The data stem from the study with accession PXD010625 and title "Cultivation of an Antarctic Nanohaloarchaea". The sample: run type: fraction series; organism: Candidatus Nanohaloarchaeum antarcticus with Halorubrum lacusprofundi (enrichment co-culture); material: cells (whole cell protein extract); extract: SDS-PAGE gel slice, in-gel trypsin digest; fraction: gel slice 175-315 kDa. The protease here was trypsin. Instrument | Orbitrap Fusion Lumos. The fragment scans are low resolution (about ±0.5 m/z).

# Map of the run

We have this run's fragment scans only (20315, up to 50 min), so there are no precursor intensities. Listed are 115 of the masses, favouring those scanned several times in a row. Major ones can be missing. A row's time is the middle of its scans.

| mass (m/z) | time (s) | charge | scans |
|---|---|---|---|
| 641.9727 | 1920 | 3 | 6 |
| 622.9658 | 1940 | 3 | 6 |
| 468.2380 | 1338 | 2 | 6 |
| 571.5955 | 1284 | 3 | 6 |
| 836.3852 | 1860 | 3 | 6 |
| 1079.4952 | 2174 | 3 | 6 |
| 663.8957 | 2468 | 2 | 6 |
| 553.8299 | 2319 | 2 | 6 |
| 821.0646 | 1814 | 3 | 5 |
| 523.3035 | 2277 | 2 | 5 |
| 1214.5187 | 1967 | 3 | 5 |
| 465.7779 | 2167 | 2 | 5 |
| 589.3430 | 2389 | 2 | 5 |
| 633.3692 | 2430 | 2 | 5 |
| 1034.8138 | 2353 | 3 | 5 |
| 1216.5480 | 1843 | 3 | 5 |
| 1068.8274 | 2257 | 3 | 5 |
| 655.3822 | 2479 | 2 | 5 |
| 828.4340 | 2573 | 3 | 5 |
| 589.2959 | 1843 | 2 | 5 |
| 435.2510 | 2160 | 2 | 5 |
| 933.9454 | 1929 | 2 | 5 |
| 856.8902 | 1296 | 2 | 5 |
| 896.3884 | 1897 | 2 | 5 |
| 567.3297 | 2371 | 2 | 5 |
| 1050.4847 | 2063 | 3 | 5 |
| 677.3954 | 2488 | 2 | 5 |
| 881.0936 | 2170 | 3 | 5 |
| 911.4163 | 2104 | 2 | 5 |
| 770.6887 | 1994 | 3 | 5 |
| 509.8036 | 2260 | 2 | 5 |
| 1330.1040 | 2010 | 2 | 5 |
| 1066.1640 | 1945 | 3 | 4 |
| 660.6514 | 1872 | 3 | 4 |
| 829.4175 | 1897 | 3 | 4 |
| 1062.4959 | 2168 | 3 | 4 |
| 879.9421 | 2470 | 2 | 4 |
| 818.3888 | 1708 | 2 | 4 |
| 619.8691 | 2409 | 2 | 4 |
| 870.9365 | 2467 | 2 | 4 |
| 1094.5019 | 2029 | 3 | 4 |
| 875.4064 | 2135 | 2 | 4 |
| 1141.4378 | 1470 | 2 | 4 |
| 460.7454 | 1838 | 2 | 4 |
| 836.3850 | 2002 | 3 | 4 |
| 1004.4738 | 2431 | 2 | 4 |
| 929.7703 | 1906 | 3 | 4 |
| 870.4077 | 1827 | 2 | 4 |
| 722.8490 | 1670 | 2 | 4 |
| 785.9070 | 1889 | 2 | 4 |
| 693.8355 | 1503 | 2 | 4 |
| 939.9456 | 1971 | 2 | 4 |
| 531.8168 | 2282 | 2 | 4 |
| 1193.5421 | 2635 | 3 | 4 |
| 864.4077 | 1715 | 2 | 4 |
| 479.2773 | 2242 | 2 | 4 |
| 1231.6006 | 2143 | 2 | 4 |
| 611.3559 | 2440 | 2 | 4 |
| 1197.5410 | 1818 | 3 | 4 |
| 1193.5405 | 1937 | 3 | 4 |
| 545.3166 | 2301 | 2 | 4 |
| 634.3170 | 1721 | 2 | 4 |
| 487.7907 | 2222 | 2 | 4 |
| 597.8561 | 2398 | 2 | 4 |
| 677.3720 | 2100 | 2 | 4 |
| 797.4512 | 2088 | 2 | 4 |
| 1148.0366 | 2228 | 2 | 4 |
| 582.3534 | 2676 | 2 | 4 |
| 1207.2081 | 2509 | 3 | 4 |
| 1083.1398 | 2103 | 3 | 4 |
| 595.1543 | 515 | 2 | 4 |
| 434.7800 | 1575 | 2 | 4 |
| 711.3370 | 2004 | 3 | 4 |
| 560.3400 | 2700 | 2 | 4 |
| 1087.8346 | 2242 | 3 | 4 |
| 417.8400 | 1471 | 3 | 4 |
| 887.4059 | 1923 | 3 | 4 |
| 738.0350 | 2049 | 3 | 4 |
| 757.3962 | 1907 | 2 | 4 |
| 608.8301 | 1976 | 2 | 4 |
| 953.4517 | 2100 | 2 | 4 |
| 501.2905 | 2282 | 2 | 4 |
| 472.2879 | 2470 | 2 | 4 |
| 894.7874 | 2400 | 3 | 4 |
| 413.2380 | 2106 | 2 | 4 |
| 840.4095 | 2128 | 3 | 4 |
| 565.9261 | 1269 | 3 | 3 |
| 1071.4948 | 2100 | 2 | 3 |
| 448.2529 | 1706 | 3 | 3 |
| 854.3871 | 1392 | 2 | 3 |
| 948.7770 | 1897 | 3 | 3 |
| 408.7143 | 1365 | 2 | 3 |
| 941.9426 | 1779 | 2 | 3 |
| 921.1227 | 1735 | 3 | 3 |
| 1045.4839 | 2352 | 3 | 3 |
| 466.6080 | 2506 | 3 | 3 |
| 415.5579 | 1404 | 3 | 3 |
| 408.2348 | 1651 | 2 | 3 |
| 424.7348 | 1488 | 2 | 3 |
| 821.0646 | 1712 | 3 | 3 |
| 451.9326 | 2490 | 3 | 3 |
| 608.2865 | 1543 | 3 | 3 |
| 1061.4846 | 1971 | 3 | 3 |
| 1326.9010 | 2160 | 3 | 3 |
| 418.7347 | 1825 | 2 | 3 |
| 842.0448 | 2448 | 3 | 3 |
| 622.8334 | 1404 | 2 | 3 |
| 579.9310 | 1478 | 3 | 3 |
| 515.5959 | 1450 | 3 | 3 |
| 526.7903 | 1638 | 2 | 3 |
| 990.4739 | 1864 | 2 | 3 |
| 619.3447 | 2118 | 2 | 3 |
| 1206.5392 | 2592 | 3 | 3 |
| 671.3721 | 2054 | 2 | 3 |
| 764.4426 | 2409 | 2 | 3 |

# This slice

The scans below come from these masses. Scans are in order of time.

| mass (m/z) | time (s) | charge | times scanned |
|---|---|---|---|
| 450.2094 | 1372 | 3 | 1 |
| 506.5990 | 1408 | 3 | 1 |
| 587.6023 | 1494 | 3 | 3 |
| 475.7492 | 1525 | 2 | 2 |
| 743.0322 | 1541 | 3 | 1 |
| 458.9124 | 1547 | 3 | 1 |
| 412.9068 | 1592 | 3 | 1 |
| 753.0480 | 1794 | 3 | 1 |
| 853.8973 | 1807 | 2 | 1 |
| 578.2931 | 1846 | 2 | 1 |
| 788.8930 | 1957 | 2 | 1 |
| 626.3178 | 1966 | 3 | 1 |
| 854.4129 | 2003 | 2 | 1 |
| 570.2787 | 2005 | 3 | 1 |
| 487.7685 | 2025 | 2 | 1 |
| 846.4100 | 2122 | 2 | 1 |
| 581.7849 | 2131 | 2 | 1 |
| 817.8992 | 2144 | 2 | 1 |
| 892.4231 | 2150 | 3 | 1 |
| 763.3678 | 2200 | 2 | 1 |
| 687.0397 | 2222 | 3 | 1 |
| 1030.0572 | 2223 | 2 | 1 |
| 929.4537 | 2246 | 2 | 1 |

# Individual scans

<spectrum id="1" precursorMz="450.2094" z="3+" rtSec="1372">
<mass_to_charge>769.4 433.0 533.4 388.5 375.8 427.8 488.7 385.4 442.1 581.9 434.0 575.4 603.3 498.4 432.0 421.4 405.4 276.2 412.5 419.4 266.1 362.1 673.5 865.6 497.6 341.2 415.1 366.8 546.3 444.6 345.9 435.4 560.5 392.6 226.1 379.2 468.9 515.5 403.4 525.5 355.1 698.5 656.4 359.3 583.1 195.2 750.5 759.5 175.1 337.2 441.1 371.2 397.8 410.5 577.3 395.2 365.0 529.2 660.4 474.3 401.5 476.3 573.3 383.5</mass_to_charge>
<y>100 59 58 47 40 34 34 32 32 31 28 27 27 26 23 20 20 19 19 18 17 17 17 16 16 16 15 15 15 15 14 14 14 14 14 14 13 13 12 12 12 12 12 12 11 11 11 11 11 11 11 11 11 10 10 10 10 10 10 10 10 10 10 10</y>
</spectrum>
Likeliest peptide: EGPAEDFGNREK
ID confidence: 0.99
Alternatives: none close
Peak identities: y7(2+) 433.0; y9(2+) 533.4; y10(3+) 388.5; y6(2+) 375.8; y10(2+) 581.9; y5 603.3; y2 276.2; b3-H2O 266.1; y4 546.3; b4 355.1; y6 750.5

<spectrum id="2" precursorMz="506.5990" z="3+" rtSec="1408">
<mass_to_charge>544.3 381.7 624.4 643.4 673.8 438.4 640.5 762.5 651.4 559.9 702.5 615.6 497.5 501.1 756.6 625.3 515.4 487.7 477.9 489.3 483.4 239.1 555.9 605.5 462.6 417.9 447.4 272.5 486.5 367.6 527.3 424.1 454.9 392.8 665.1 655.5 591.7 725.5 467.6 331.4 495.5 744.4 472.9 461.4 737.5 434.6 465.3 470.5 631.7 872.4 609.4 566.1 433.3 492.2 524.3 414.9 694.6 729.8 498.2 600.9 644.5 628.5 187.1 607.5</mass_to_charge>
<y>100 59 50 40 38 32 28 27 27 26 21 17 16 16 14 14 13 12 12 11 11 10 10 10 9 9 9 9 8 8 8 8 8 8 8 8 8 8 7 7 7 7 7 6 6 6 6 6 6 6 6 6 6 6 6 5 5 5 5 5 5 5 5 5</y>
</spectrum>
Likeliest peptide: THATVDHIVPTGNR
ID confidence: 0.99
Alternatives: none close
Peak identities: y5 544.3; b7(2+) 381.7; y6 643.4; b8(2+) 438.4; y12(2+) 640.5; b7 762.5; b12(2+) 615.6; y7 756.6; b9(2+) 487.7; b2 239.1; y8(2+) or y4 447.4; y5-NH3 or b10-H2O(2+) 527.3; y6 isotope 644.5

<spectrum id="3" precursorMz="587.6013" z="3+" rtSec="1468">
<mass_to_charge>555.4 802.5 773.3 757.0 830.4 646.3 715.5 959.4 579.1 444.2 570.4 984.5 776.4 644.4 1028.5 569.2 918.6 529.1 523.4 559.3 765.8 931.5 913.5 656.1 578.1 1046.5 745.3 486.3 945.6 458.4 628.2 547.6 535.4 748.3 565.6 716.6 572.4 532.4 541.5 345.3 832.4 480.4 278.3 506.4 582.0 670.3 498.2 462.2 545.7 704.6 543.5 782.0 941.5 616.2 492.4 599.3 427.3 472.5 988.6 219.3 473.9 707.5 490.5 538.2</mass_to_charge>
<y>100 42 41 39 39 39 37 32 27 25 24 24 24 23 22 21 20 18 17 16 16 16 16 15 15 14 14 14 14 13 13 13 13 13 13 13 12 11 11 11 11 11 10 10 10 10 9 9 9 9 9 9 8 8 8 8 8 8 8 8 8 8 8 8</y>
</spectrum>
Likeliest peptide: GREADDEGESC(cam)PIAVR
ID confidence: 0.99
Alternatives: none close
Peak identities: y5 555.4; y7 802.5; b7 773.3; b8 830.4; y6 715.5; b9 959.4; b6 644.4; b10-H2O 1028.5; y10(2+) 559.3; y8 931.5; y8-H2O 913.5; b10 1046.5; a7 745.3; y4 458.4; y6 isotope 716.6; y3 345.3; b9(2+) 480.4; y5(2+) 278.3; prec-H2O(3+) 582.0; y9 988.6

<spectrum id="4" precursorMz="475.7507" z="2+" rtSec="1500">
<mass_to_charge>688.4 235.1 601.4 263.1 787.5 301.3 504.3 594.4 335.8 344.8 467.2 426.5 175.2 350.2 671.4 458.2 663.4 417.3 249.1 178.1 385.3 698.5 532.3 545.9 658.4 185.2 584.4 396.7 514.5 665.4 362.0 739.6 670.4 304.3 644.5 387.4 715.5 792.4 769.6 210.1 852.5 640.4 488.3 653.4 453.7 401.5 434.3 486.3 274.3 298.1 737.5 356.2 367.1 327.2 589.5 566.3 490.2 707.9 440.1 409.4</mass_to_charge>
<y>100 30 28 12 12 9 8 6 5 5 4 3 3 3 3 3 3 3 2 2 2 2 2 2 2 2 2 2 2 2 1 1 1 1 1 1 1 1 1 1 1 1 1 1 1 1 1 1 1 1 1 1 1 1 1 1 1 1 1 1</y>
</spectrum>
Likeliest peptide: YVSPSIER
ID confidence: 0.99
Alternatives: none close
Peak identities: y6 688.4; a2 235.1; y5 601.4; b2 263.1; y7 787.5; y5(2+) 301.3; y4 504.3; y6-H2O(2+) 335.8; y6(2+) 344.8; y1 175.2; b3 350.2; y6-NH3 671.4; y3 417.3; y7-H2O(2+) 385.3

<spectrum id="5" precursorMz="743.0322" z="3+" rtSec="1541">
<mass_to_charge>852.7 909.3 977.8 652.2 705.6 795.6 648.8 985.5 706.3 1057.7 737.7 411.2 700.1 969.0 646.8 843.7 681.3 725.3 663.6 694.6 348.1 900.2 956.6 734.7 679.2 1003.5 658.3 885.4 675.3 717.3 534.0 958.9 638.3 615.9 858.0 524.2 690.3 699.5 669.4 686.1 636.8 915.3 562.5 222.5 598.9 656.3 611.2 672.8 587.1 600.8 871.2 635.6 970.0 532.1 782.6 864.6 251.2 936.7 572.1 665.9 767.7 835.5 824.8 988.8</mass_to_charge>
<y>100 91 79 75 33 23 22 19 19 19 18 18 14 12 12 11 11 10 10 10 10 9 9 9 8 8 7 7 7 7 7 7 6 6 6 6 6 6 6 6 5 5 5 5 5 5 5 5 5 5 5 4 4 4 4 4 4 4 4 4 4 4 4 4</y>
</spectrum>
Likeliest peptide: IC(cam)HLNNC(cam)ATGIATQNDRLR
ID confidence: 0.99
Alternatives: none close
Peak identities: y15(2+) 852.7; y16(2+) 909.3; y17(2+) 977.8; y17(3+) 652.2; y18(3+) 705.6; y14(2+) 795.6; y18(2+) 1057.7; b3 411.2; y17-NH3(2+) or y17-H2O(2+) 969.0; y15-H2O(2+) 843.7; b12(2+) 663.6; y16-H2O(2+) 900.2; y8-NH3 956.6; y12(2+) 658.3; y7-NH3 885.4; b5 638.3; b4 524.2

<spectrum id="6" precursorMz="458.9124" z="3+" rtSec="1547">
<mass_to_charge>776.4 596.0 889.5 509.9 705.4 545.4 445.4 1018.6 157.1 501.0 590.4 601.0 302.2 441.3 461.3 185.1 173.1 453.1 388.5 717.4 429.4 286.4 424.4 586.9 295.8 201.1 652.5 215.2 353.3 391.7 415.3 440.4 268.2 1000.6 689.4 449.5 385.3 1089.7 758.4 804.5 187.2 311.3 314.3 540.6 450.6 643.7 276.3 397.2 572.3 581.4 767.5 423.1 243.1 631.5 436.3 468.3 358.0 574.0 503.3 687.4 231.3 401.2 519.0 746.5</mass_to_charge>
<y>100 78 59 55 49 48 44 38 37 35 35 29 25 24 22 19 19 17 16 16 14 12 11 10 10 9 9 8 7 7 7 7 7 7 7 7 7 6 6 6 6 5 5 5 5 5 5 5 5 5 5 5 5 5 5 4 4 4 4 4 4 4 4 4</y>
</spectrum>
Likeliest peptide: no peptide assigned

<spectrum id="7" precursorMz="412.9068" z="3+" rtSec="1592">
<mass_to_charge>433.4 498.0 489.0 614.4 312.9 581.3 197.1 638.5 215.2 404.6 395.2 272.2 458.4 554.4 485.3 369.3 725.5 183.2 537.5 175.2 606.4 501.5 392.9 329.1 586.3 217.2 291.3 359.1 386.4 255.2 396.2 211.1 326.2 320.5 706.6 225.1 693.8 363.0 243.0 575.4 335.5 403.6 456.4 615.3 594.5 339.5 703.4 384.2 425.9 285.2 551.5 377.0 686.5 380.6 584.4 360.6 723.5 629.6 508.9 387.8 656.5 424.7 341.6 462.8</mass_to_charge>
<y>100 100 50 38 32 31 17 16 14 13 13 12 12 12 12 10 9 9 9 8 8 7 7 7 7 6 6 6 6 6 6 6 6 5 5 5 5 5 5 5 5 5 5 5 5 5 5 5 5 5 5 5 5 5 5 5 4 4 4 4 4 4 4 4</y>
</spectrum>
Likeliest peptide: ELEGARPLVPR
ID confidence: 0.99
Alternatives: none close
Peak identities: y8(2+) 433.4; y9(2+) 498.0; y9-H2O(2+) 489.0; y5 581.3; a2 or b4(2+) 215.2; y7(2+) 404.6; y2 272.2; y10(2+) 554.4; y6(2+) 369.3; y1 175.2; b6 656.5

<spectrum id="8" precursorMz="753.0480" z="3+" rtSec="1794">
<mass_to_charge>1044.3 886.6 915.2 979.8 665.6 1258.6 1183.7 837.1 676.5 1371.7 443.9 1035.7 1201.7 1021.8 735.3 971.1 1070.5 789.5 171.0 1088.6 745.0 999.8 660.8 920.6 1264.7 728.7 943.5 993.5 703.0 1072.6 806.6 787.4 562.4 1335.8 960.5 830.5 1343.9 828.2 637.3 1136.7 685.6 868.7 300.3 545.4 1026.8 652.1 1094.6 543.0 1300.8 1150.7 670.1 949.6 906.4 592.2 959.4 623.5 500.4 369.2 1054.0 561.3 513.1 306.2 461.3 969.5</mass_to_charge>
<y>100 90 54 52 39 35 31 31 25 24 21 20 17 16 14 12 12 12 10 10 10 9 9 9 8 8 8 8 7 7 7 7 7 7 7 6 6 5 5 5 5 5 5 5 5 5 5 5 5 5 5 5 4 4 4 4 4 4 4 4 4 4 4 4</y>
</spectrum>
Likeliest peptide: AVEEGVTDRDGELPINTSGGLK
ID confidence: 0.99
Alternatives: none close
Peak identities: y20(2+) 1044.3; y9 886.6; y18(2+) 915.2; y19(2+) 979.8; b12 1258.6; y16(2+) 837.1; y7 676.5; b13 1371.7; y9(2+) 443.9; b14(2+) 735.3; b19(2+) 971.1; y8 789.5; b2 171.0; y10 or b20(2+) 999.8; b10 1072.6; y6 562.4; y6-NH3 545.4; y13 1300.8; y10(2+) 500.4; y5 461.3

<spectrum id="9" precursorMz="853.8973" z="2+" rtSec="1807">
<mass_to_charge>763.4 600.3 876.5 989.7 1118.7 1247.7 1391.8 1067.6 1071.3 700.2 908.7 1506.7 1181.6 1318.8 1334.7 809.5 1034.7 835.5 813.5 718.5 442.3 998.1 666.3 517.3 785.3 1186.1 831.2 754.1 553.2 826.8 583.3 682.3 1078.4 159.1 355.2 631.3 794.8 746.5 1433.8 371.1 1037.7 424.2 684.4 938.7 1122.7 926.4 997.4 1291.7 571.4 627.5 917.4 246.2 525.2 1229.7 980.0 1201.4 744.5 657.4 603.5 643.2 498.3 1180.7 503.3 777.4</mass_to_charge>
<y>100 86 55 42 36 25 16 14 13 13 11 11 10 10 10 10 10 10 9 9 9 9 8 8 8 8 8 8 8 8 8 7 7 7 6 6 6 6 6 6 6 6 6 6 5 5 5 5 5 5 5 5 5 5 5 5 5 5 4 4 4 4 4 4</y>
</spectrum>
Likeliest peptide: EADGSEELLYPQEAR
ID confidence: 0.99
Alternatives: none close
Peak identities: y6 763.4; y5 600.3; y7 876.5; y8 989.7; y9 1118.7; y10 1247.7; y12 1391.8; b7-H2O 700.2; y13 1506.7; y11 1334.7; b8-H2O 813.5; b7 718.5; b5-H2O 442.3; b8 831.2; y13(2+) 754.1; y5-NH3 583.3; b4-H2O 355.2; y6-NH3 746.5; a13 1433.8; b9-H2O 926.4; b6-H2O 571.4; y2 246.2; y10-H2O 1229.7; y4 503.3

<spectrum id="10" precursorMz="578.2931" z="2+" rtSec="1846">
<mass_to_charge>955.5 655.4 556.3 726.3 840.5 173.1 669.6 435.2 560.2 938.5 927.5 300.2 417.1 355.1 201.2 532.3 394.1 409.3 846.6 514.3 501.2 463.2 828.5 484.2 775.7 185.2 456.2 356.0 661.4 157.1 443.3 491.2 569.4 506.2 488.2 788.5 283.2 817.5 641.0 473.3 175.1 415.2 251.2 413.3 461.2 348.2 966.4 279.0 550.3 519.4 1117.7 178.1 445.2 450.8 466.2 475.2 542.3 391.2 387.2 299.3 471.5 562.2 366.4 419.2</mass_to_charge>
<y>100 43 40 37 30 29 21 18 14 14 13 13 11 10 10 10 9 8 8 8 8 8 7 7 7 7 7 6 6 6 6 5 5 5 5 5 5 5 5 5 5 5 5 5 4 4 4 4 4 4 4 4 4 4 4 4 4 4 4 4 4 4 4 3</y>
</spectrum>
Likeliest peptide: SIDNAVFYAR
ID confidence: 0.99
Alternatives: none close
Peak identities: y8 955.5; y5 655.4; y4 556.3; y6 726.3; y7 840.5; a2 173.1; y8-NH3 938.5; b2 201.2; y3 409.3; b5 501.2; b5-NH3 484.2; y1-H2O 157.1; prec-H2O(2+) 569.4; a5 473.3; y1 175.1; b4-NH3 413.3; y3-H2O 391.2

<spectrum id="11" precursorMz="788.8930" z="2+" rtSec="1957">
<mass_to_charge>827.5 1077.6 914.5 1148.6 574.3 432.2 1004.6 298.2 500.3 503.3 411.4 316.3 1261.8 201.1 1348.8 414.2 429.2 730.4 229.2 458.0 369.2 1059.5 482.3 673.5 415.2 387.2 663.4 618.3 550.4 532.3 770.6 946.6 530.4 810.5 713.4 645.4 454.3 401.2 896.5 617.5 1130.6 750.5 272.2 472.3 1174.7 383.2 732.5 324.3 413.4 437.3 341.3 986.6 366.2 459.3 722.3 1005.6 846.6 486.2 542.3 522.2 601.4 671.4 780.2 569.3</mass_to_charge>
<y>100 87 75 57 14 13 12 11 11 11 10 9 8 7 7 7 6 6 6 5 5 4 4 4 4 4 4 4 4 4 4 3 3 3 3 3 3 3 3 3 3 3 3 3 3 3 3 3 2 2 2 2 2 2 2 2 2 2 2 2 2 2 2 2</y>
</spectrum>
Likeliest peptide: DLSLAYSPGVAAPC(cam)R
ID confidence: 0.99
Alternatives: none close
Peak identities: y8 827.5; y10 1077.6; y9 914.5; y11 1148.6; y5 574.3; y3 432.2; b3-H2O 298.2; b5 500.3; y4 503.3; b4-H2O 411.4; b3 316.3; y12 1261.8; a2 201.1; y13 1348.8; b4 429.2; y7 730.4; b2 229.2; y10-H2O 1059.5; b5-H2O 482.3; y6 673.5; b6 663.4; y8-NH3 810.5; y7-NH3 713.4; b6-H2O 645.4; y9-H2O 896.5; y11-H2O 1130.6; b7 750.5; a5 472.3; b7-H2O 732.5; y4-NH3 486.2

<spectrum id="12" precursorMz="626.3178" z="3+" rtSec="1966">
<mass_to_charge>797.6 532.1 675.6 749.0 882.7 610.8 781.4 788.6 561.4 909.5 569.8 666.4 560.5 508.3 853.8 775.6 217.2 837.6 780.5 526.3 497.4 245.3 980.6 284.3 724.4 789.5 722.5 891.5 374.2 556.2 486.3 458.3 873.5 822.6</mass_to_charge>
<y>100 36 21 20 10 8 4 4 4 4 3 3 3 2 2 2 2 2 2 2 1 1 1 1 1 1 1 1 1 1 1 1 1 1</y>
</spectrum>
Likeliest peptide: LGIPFEVEESTDRTQR
ID confidence: 0.99
Alternatives: none close
Peak identities: y13(2+) 797.6; y13(3+) 532.1; y5 or y11(2+) 675.6; y12(2+) 749.0; y15(2+) 882.7; y10(2+) 610.8; y9(2+) 561.4; y14(3+) 569.8; y11-H2O(2+) 666.4; y4 560.5

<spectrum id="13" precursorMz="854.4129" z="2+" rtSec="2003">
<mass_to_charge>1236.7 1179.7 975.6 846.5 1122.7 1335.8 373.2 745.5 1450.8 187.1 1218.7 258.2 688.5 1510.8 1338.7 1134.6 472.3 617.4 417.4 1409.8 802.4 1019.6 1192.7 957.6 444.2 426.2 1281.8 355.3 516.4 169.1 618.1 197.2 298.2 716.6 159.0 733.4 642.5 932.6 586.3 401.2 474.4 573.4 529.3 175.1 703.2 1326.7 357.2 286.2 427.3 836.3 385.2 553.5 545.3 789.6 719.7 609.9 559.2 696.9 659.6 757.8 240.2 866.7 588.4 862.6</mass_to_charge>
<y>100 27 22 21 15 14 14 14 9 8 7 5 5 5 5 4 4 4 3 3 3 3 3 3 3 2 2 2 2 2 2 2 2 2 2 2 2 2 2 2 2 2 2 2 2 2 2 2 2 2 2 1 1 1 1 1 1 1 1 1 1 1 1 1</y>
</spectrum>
Likeliest peptide: DAADVGGFETGATVLER
ID confidence: 0.99
Alternatives: none close
Peak identities: y12 1236.7; y11 1179.7; y9 975.6; y8 846.5; y10 1122.7; y13 1335.8; b4 373.2; y7 745.5; y14 1450.8; b2 187.1; y12-H2O 1218.7; b3 258.2; y6 688.5; b5 472.3; y5 617.4; y3 417.4; b13 1192.7; y9-H2O 957.6; a5 444.2; b4-H2O 355.3; y4 516.4; b2-H2O 169.1

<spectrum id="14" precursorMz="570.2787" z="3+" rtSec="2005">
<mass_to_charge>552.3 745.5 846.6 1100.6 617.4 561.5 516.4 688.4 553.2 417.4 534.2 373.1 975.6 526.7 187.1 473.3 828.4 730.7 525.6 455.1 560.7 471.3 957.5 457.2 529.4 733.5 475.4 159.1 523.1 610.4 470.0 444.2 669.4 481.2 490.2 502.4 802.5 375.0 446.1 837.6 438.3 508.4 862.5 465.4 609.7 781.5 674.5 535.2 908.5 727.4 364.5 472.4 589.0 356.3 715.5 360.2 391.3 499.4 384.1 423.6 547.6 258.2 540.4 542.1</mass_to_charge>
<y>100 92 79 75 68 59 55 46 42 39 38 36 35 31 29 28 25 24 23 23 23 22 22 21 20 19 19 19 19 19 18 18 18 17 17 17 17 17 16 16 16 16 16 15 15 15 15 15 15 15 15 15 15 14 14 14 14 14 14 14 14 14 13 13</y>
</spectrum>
Likeliest peptide: DAADVGGFETGATVLER at M+1
ID confidence: 0.99
Alternatives: none close
Peak identities: y7 745.5; y8 846.6; y5 617.4; y4 516.4; y6 688.4; y3 417.4; b4 373.1; y9 975.6; b2 187.1; b10-H2O(2+) 473.3; b6 529.4; a2 159.1; b9 862.5; b3 258.2

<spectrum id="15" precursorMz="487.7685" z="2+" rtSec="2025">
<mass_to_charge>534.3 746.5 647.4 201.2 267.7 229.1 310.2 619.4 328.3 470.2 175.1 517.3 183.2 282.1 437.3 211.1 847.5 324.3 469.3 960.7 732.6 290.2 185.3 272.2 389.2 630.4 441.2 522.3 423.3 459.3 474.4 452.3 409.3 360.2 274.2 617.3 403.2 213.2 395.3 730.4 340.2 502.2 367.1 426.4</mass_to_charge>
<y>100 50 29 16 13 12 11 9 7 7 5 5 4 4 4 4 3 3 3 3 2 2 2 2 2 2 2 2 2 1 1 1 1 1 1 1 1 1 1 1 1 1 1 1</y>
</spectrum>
Likeliest peptide: EVVLPFDR
ID confidence: 0.99
Alternatives: none close
Peak identities: y4 534.3; y6 746.5; y5 647.4; a2 201.2; y4(2+) 267.7; b2 229.1; b3-H2O 310.2; b3 328.3; y1 175.1; y4-NH3 517.3; y3 437.3; b2-H2O 211.1; y5(2+) 324.3; y2 290.2; y2-H2O 272.2; b4 441.2

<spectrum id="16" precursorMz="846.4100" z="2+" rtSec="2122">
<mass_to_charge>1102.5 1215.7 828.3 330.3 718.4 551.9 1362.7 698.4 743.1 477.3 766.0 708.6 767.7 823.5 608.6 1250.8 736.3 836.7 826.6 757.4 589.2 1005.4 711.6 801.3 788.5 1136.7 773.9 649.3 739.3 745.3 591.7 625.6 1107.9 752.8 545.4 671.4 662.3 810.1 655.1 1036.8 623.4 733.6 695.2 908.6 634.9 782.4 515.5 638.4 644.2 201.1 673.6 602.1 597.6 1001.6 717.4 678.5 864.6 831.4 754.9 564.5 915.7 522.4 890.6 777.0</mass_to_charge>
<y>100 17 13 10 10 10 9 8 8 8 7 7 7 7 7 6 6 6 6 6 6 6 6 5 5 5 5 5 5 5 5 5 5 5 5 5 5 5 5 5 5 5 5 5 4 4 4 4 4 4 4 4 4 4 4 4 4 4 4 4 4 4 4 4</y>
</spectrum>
Likeliest peptide: SLEFLPDD(cam)EALTER
ID confidence: 0.50
Alternatives: SLEFLPD(cam)DEALTER (confidence 0.15); SLEFLPDDE(cam)ALTER (confidence 0.05)
Positional isomers that this scan does not fully resolve.
Peak identities (best match): y9 1102.5; y10 1215.7; b3 330.3; y6 718.4; y9(2+) 551.9; y11 1362.7; b4 477.3; y5 589.2; y8 1005.4; b2 201.1; y7 890.6

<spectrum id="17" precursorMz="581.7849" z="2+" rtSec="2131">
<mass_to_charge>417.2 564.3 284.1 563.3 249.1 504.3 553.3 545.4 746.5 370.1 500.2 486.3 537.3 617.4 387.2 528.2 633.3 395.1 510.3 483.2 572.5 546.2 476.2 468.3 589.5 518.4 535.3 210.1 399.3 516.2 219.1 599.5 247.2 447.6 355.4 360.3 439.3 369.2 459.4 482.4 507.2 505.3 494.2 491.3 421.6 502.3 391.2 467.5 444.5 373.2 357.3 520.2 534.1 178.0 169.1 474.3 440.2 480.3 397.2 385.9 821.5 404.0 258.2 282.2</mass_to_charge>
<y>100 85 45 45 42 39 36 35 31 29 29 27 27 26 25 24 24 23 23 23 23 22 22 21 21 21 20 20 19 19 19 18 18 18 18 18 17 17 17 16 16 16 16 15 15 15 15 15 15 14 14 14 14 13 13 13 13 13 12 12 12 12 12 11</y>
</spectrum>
Likeliest peptide: FVISGIEPADD
ID confidence: 0.80
Alternatives: none close
Peak identities: y4 417.2; y2 249.1; b5 504.3; b7 746.5; b5-H2O 486.3; b6 617.4; y5-H2O 528.2; y5 546.2; a2 219.1; b2 247.2; b3 360.3; b5 isotope 505.3

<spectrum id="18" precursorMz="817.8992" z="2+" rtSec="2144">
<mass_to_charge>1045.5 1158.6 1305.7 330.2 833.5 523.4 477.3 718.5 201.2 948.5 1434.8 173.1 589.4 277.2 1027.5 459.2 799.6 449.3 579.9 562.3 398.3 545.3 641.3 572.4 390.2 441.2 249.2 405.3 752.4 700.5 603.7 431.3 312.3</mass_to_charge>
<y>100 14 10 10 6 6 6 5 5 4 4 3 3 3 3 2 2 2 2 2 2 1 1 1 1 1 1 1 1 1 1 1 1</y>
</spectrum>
Likeliest peptide: SLEFLPDDEALTER
ID confidence: 0.99
Alternatives: none close
Peak identities: y9 1045.5; y10 1158.6; y11 1305.7; b3 330.2; y7 833.5; y9(2+) 523.4; b4 477.3; y6 718.5; b2 201.2; y8 948.5; y12 1434.8; a2 173.1; y5 589.4; y9-H2O 1027.5; b4-H2O 459.2; y3 405.3; y6-H2O 700.5

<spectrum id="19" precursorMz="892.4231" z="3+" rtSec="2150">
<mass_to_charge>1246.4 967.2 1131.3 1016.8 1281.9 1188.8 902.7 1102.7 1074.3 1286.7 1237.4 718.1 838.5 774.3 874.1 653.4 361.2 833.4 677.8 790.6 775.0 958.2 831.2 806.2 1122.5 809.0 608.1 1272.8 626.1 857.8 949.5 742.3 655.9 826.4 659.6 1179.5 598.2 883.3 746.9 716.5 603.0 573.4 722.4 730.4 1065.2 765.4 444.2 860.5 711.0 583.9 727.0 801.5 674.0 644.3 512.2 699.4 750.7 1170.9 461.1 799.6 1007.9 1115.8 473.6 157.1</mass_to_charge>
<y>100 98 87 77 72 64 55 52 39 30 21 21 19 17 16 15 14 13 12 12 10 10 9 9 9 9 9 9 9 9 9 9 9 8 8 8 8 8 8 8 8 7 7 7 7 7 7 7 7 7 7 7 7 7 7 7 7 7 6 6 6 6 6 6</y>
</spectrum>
Likeliest peptide: IADDGGDVEQQIETAFERQPDSVR
ID confidence: 0.99
Alternatives: none close
Peak identities: y22(2+) 1246.4; y16(2+) 967.2; y20(2+) 1131.3; y17(2+) 1016.8; y23(2+) 1281.9; y21(2+) 1188.8; y15(2+) 902.7; y19(2+) 1102.7; y18(2+) 1074.3; y12(2+) 718.1; y14(2+) 838.5; y13(2+) 774.3; y11(2+) 653.4; y3 361.2; y16-H2O(2+) 958.2; y22(3+) 831.2; y20-NH3(2+) or y20-H2O(2+) 1122.5; y23-H2O(2+) 1272.8; b7-H2O 626.1; y21-H2O(2+) 1179.5; y18(3+) 716.5; y10(2+) 603.0; y5 573.4; y18-H2O(2+) 1065.2; y13-H2O(2+) 765.4; a5 444.2; b7 644.3

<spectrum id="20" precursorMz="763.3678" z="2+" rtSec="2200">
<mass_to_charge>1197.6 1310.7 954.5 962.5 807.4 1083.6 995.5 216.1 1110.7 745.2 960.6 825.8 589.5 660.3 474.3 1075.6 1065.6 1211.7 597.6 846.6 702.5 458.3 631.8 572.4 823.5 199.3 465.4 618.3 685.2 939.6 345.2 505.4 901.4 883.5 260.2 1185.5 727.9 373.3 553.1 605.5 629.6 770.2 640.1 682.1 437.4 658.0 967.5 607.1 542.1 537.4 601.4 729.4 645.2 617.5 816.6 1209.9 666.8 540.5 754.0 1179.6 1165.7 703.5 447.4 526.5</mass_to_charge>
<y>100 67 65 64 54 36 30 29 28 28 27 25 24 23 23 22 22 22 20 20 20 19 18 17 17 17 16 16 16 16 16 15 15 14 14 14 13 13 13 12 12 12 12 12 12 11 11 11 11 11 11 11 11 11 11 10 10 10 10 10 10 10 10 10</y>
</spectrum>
Likeliest peptide: SQINEFFADELGR
ID confidence: 0.99
Alternatives: none close
Peak identities: y10 1197.6; y11 1310.7; y8 954.5; y7 807.4; y9 1083.6; b2 216.1; y5 589.5; y6 660.3; y4 474.3; y9-H2O 1065.6; b6-NH3 702.5; b5 572.4; y3 345.2; y10-H2O 1179.6; b6-NH3 isotope 703.5

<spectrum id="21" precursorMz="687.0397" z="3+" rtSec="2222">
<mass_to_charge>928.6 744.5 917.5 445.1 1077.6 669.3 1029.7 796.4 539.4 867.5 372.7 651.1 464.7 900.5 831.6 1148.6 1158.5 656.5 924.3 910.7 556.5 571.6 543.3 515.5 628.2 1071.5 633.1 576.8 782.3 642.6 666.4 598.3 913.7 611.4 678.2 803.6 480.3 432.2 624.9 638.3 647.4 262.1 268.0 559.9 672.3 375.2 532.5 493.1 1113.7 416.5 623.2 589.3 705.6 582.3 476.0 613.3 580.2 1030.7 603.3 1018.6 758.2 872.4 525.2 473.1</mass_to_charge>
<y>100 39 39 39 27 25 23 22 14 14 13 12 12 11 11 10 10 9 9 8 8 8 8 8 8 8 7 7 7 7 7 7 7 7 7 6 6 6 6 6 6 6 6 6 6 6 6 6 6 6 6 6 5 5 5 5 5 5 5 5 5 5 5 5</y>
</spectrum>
Likeliest peptide: ITGDGVLFNITPSPGASTALK
ID confidence: 0.99
Alternatives: none close
Peak identities: y10 928.6; y8 744.5; b9 917.5; y11 1029.7; y8(2+) 372.7; y10(2+) 464.7; b19(2+) or b9-NH3 900.5; y9 831.6; b7 656.5; b6 543.3; y11(2+) 515.5; b8 803.6; y7 647.4; b11-H2O 1113.7

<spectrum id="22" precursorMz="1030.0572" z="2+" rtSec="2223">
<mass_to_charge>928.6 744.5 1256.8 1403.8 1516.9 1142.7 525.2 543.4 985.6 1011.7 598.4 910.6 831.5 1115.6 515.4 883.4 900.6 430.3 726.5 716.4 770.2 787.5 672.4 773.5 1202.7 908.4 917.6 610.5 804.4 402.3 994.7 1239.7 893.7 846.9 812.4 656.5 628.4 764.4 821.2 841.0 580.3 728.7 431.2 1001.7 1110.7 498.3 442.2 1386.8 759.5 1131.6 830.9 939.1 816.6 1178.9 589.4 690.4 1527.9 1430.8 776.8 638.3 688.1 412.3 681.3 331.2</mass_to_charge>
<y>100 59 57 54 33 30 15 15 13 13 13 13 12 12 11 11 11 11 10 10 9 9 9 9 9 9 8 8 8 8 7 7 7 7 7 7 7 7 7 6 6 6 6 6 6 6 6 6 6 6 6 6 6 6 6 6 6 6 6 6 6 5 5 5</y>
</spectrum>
The same neutral mass as scan 21, in a different charge state and at about the same time. Shared peaks include scan 21's b6, b7, b9, y8, y9 and y10.
Likeliest peptide: ITGDGVLFNITPSPGASTALK
ID confidence: 0.90
Alternatives: none close
Peak identities: y10 928.6; y8 744.5; y13 1256.8; y14 1403.8; y15 1516.9; y12 1142.7; b6-H2O 525.2; b6 543.4; y11-H2O 1011.7; y10-H2O 910.6; y9 831.5; a6 or y11(2+) 515.4; b9-NH3 900.6; y8-H2O 726.5; b9 917.6; y13-NH3 1239.7; b7 656.5; a7 628.4; y14-NH3 1386.8; b11 1131.6; b7-H2O 638.3; y3 331.2

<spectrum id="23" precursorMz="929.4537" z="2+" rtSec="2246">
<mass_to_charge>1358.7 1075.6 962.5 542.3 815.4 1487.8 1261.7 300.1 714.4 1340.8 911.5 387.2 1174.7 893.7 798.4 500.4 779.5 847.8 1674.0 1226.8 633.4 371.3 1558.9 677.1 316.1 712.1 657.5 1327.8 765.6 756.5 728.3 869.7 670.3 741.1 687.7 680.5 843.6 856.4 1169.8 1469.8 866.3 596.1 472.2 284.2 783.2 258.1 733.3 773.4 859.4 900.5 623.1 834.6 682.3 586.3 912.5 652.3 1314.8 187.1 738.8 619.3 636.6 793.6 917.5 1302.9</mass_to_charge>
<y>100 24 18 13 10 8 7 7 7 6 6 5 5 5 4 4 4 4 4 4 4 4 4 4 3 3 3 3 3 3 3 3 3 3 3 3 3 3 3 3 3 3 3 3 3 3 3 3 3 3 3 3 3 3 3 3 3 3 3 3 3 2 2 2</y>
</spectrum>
Likeliest peptide: IADAEPSVLFTGDGFYR
ID confidence: 0.99
Alternatives: none close
Peak identities: y12 1358.7; y9 1075.6; y8 962.5; y4 542.3; y7 815.4; y13 1487.8; y11 1261.7; b3 300.1; y6 714.4; y12-H2O 1340.8; y10 1174.7; y7-NH3 798.4; b5 500.4; y15 1674.0; b4 371.3; y14 1558.9; y5 657.5; y13-H2O 1469.8

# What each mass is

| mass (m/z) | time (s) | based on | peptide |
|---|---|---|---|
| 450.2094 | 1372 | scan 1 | EGPAEDFGNREK |
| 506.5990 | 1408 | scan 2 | THATVDHIVPTGNR |
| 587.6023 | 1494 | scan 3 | GREADDEGESC(cam)PIAVR |
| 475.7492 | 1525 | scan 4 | YVSPSIER |
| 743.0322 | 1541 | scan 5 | IC(cam)HLNNC(cam)ATGIATQNDRLR |
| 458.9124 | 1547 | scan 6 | unlabelled |
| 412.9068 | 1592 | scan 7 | ELEGARPLVPR |
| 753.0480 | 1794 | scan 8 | AVEEGVTDRDGELPINTSGGLK |
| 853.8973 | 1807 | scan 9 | EADGSEELLYPQEAR |
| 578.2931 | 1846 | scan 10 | SIDNAVFYAR |
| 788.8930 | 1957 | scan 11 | DLSLAYSPGVAAPC(cam)R |
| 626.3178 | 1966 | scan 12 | LGIPFEVEESTDRTQR |
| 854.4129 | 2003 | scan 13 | DAADVGGFETGATVLER |
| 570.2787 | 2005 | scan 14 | DAADVGGFETGATVLER at M+1 |
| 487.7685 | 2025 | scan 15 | EVVLPFDR |
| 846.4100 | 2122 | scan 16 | SLEFLPDD(cam)EALTER (uncertain) |
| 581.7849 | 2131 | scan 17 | FVISGIEPADD (uncertain) |
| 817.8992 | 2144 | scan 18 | SLEFLPDDEALTER |
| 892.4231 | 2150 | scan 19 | IADDGGDVEQQIETAFERQPDSVR |
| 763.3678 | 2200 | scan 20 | SQINEFFADELGR |
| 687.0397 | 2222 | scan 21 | ITGDGVLFNITPSPGASTALK |
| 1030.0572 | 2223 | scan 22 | ITGDGVLFNITPSPGASTALK |
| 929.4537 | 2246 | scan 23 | IADAEPSVLFTGDGFYR |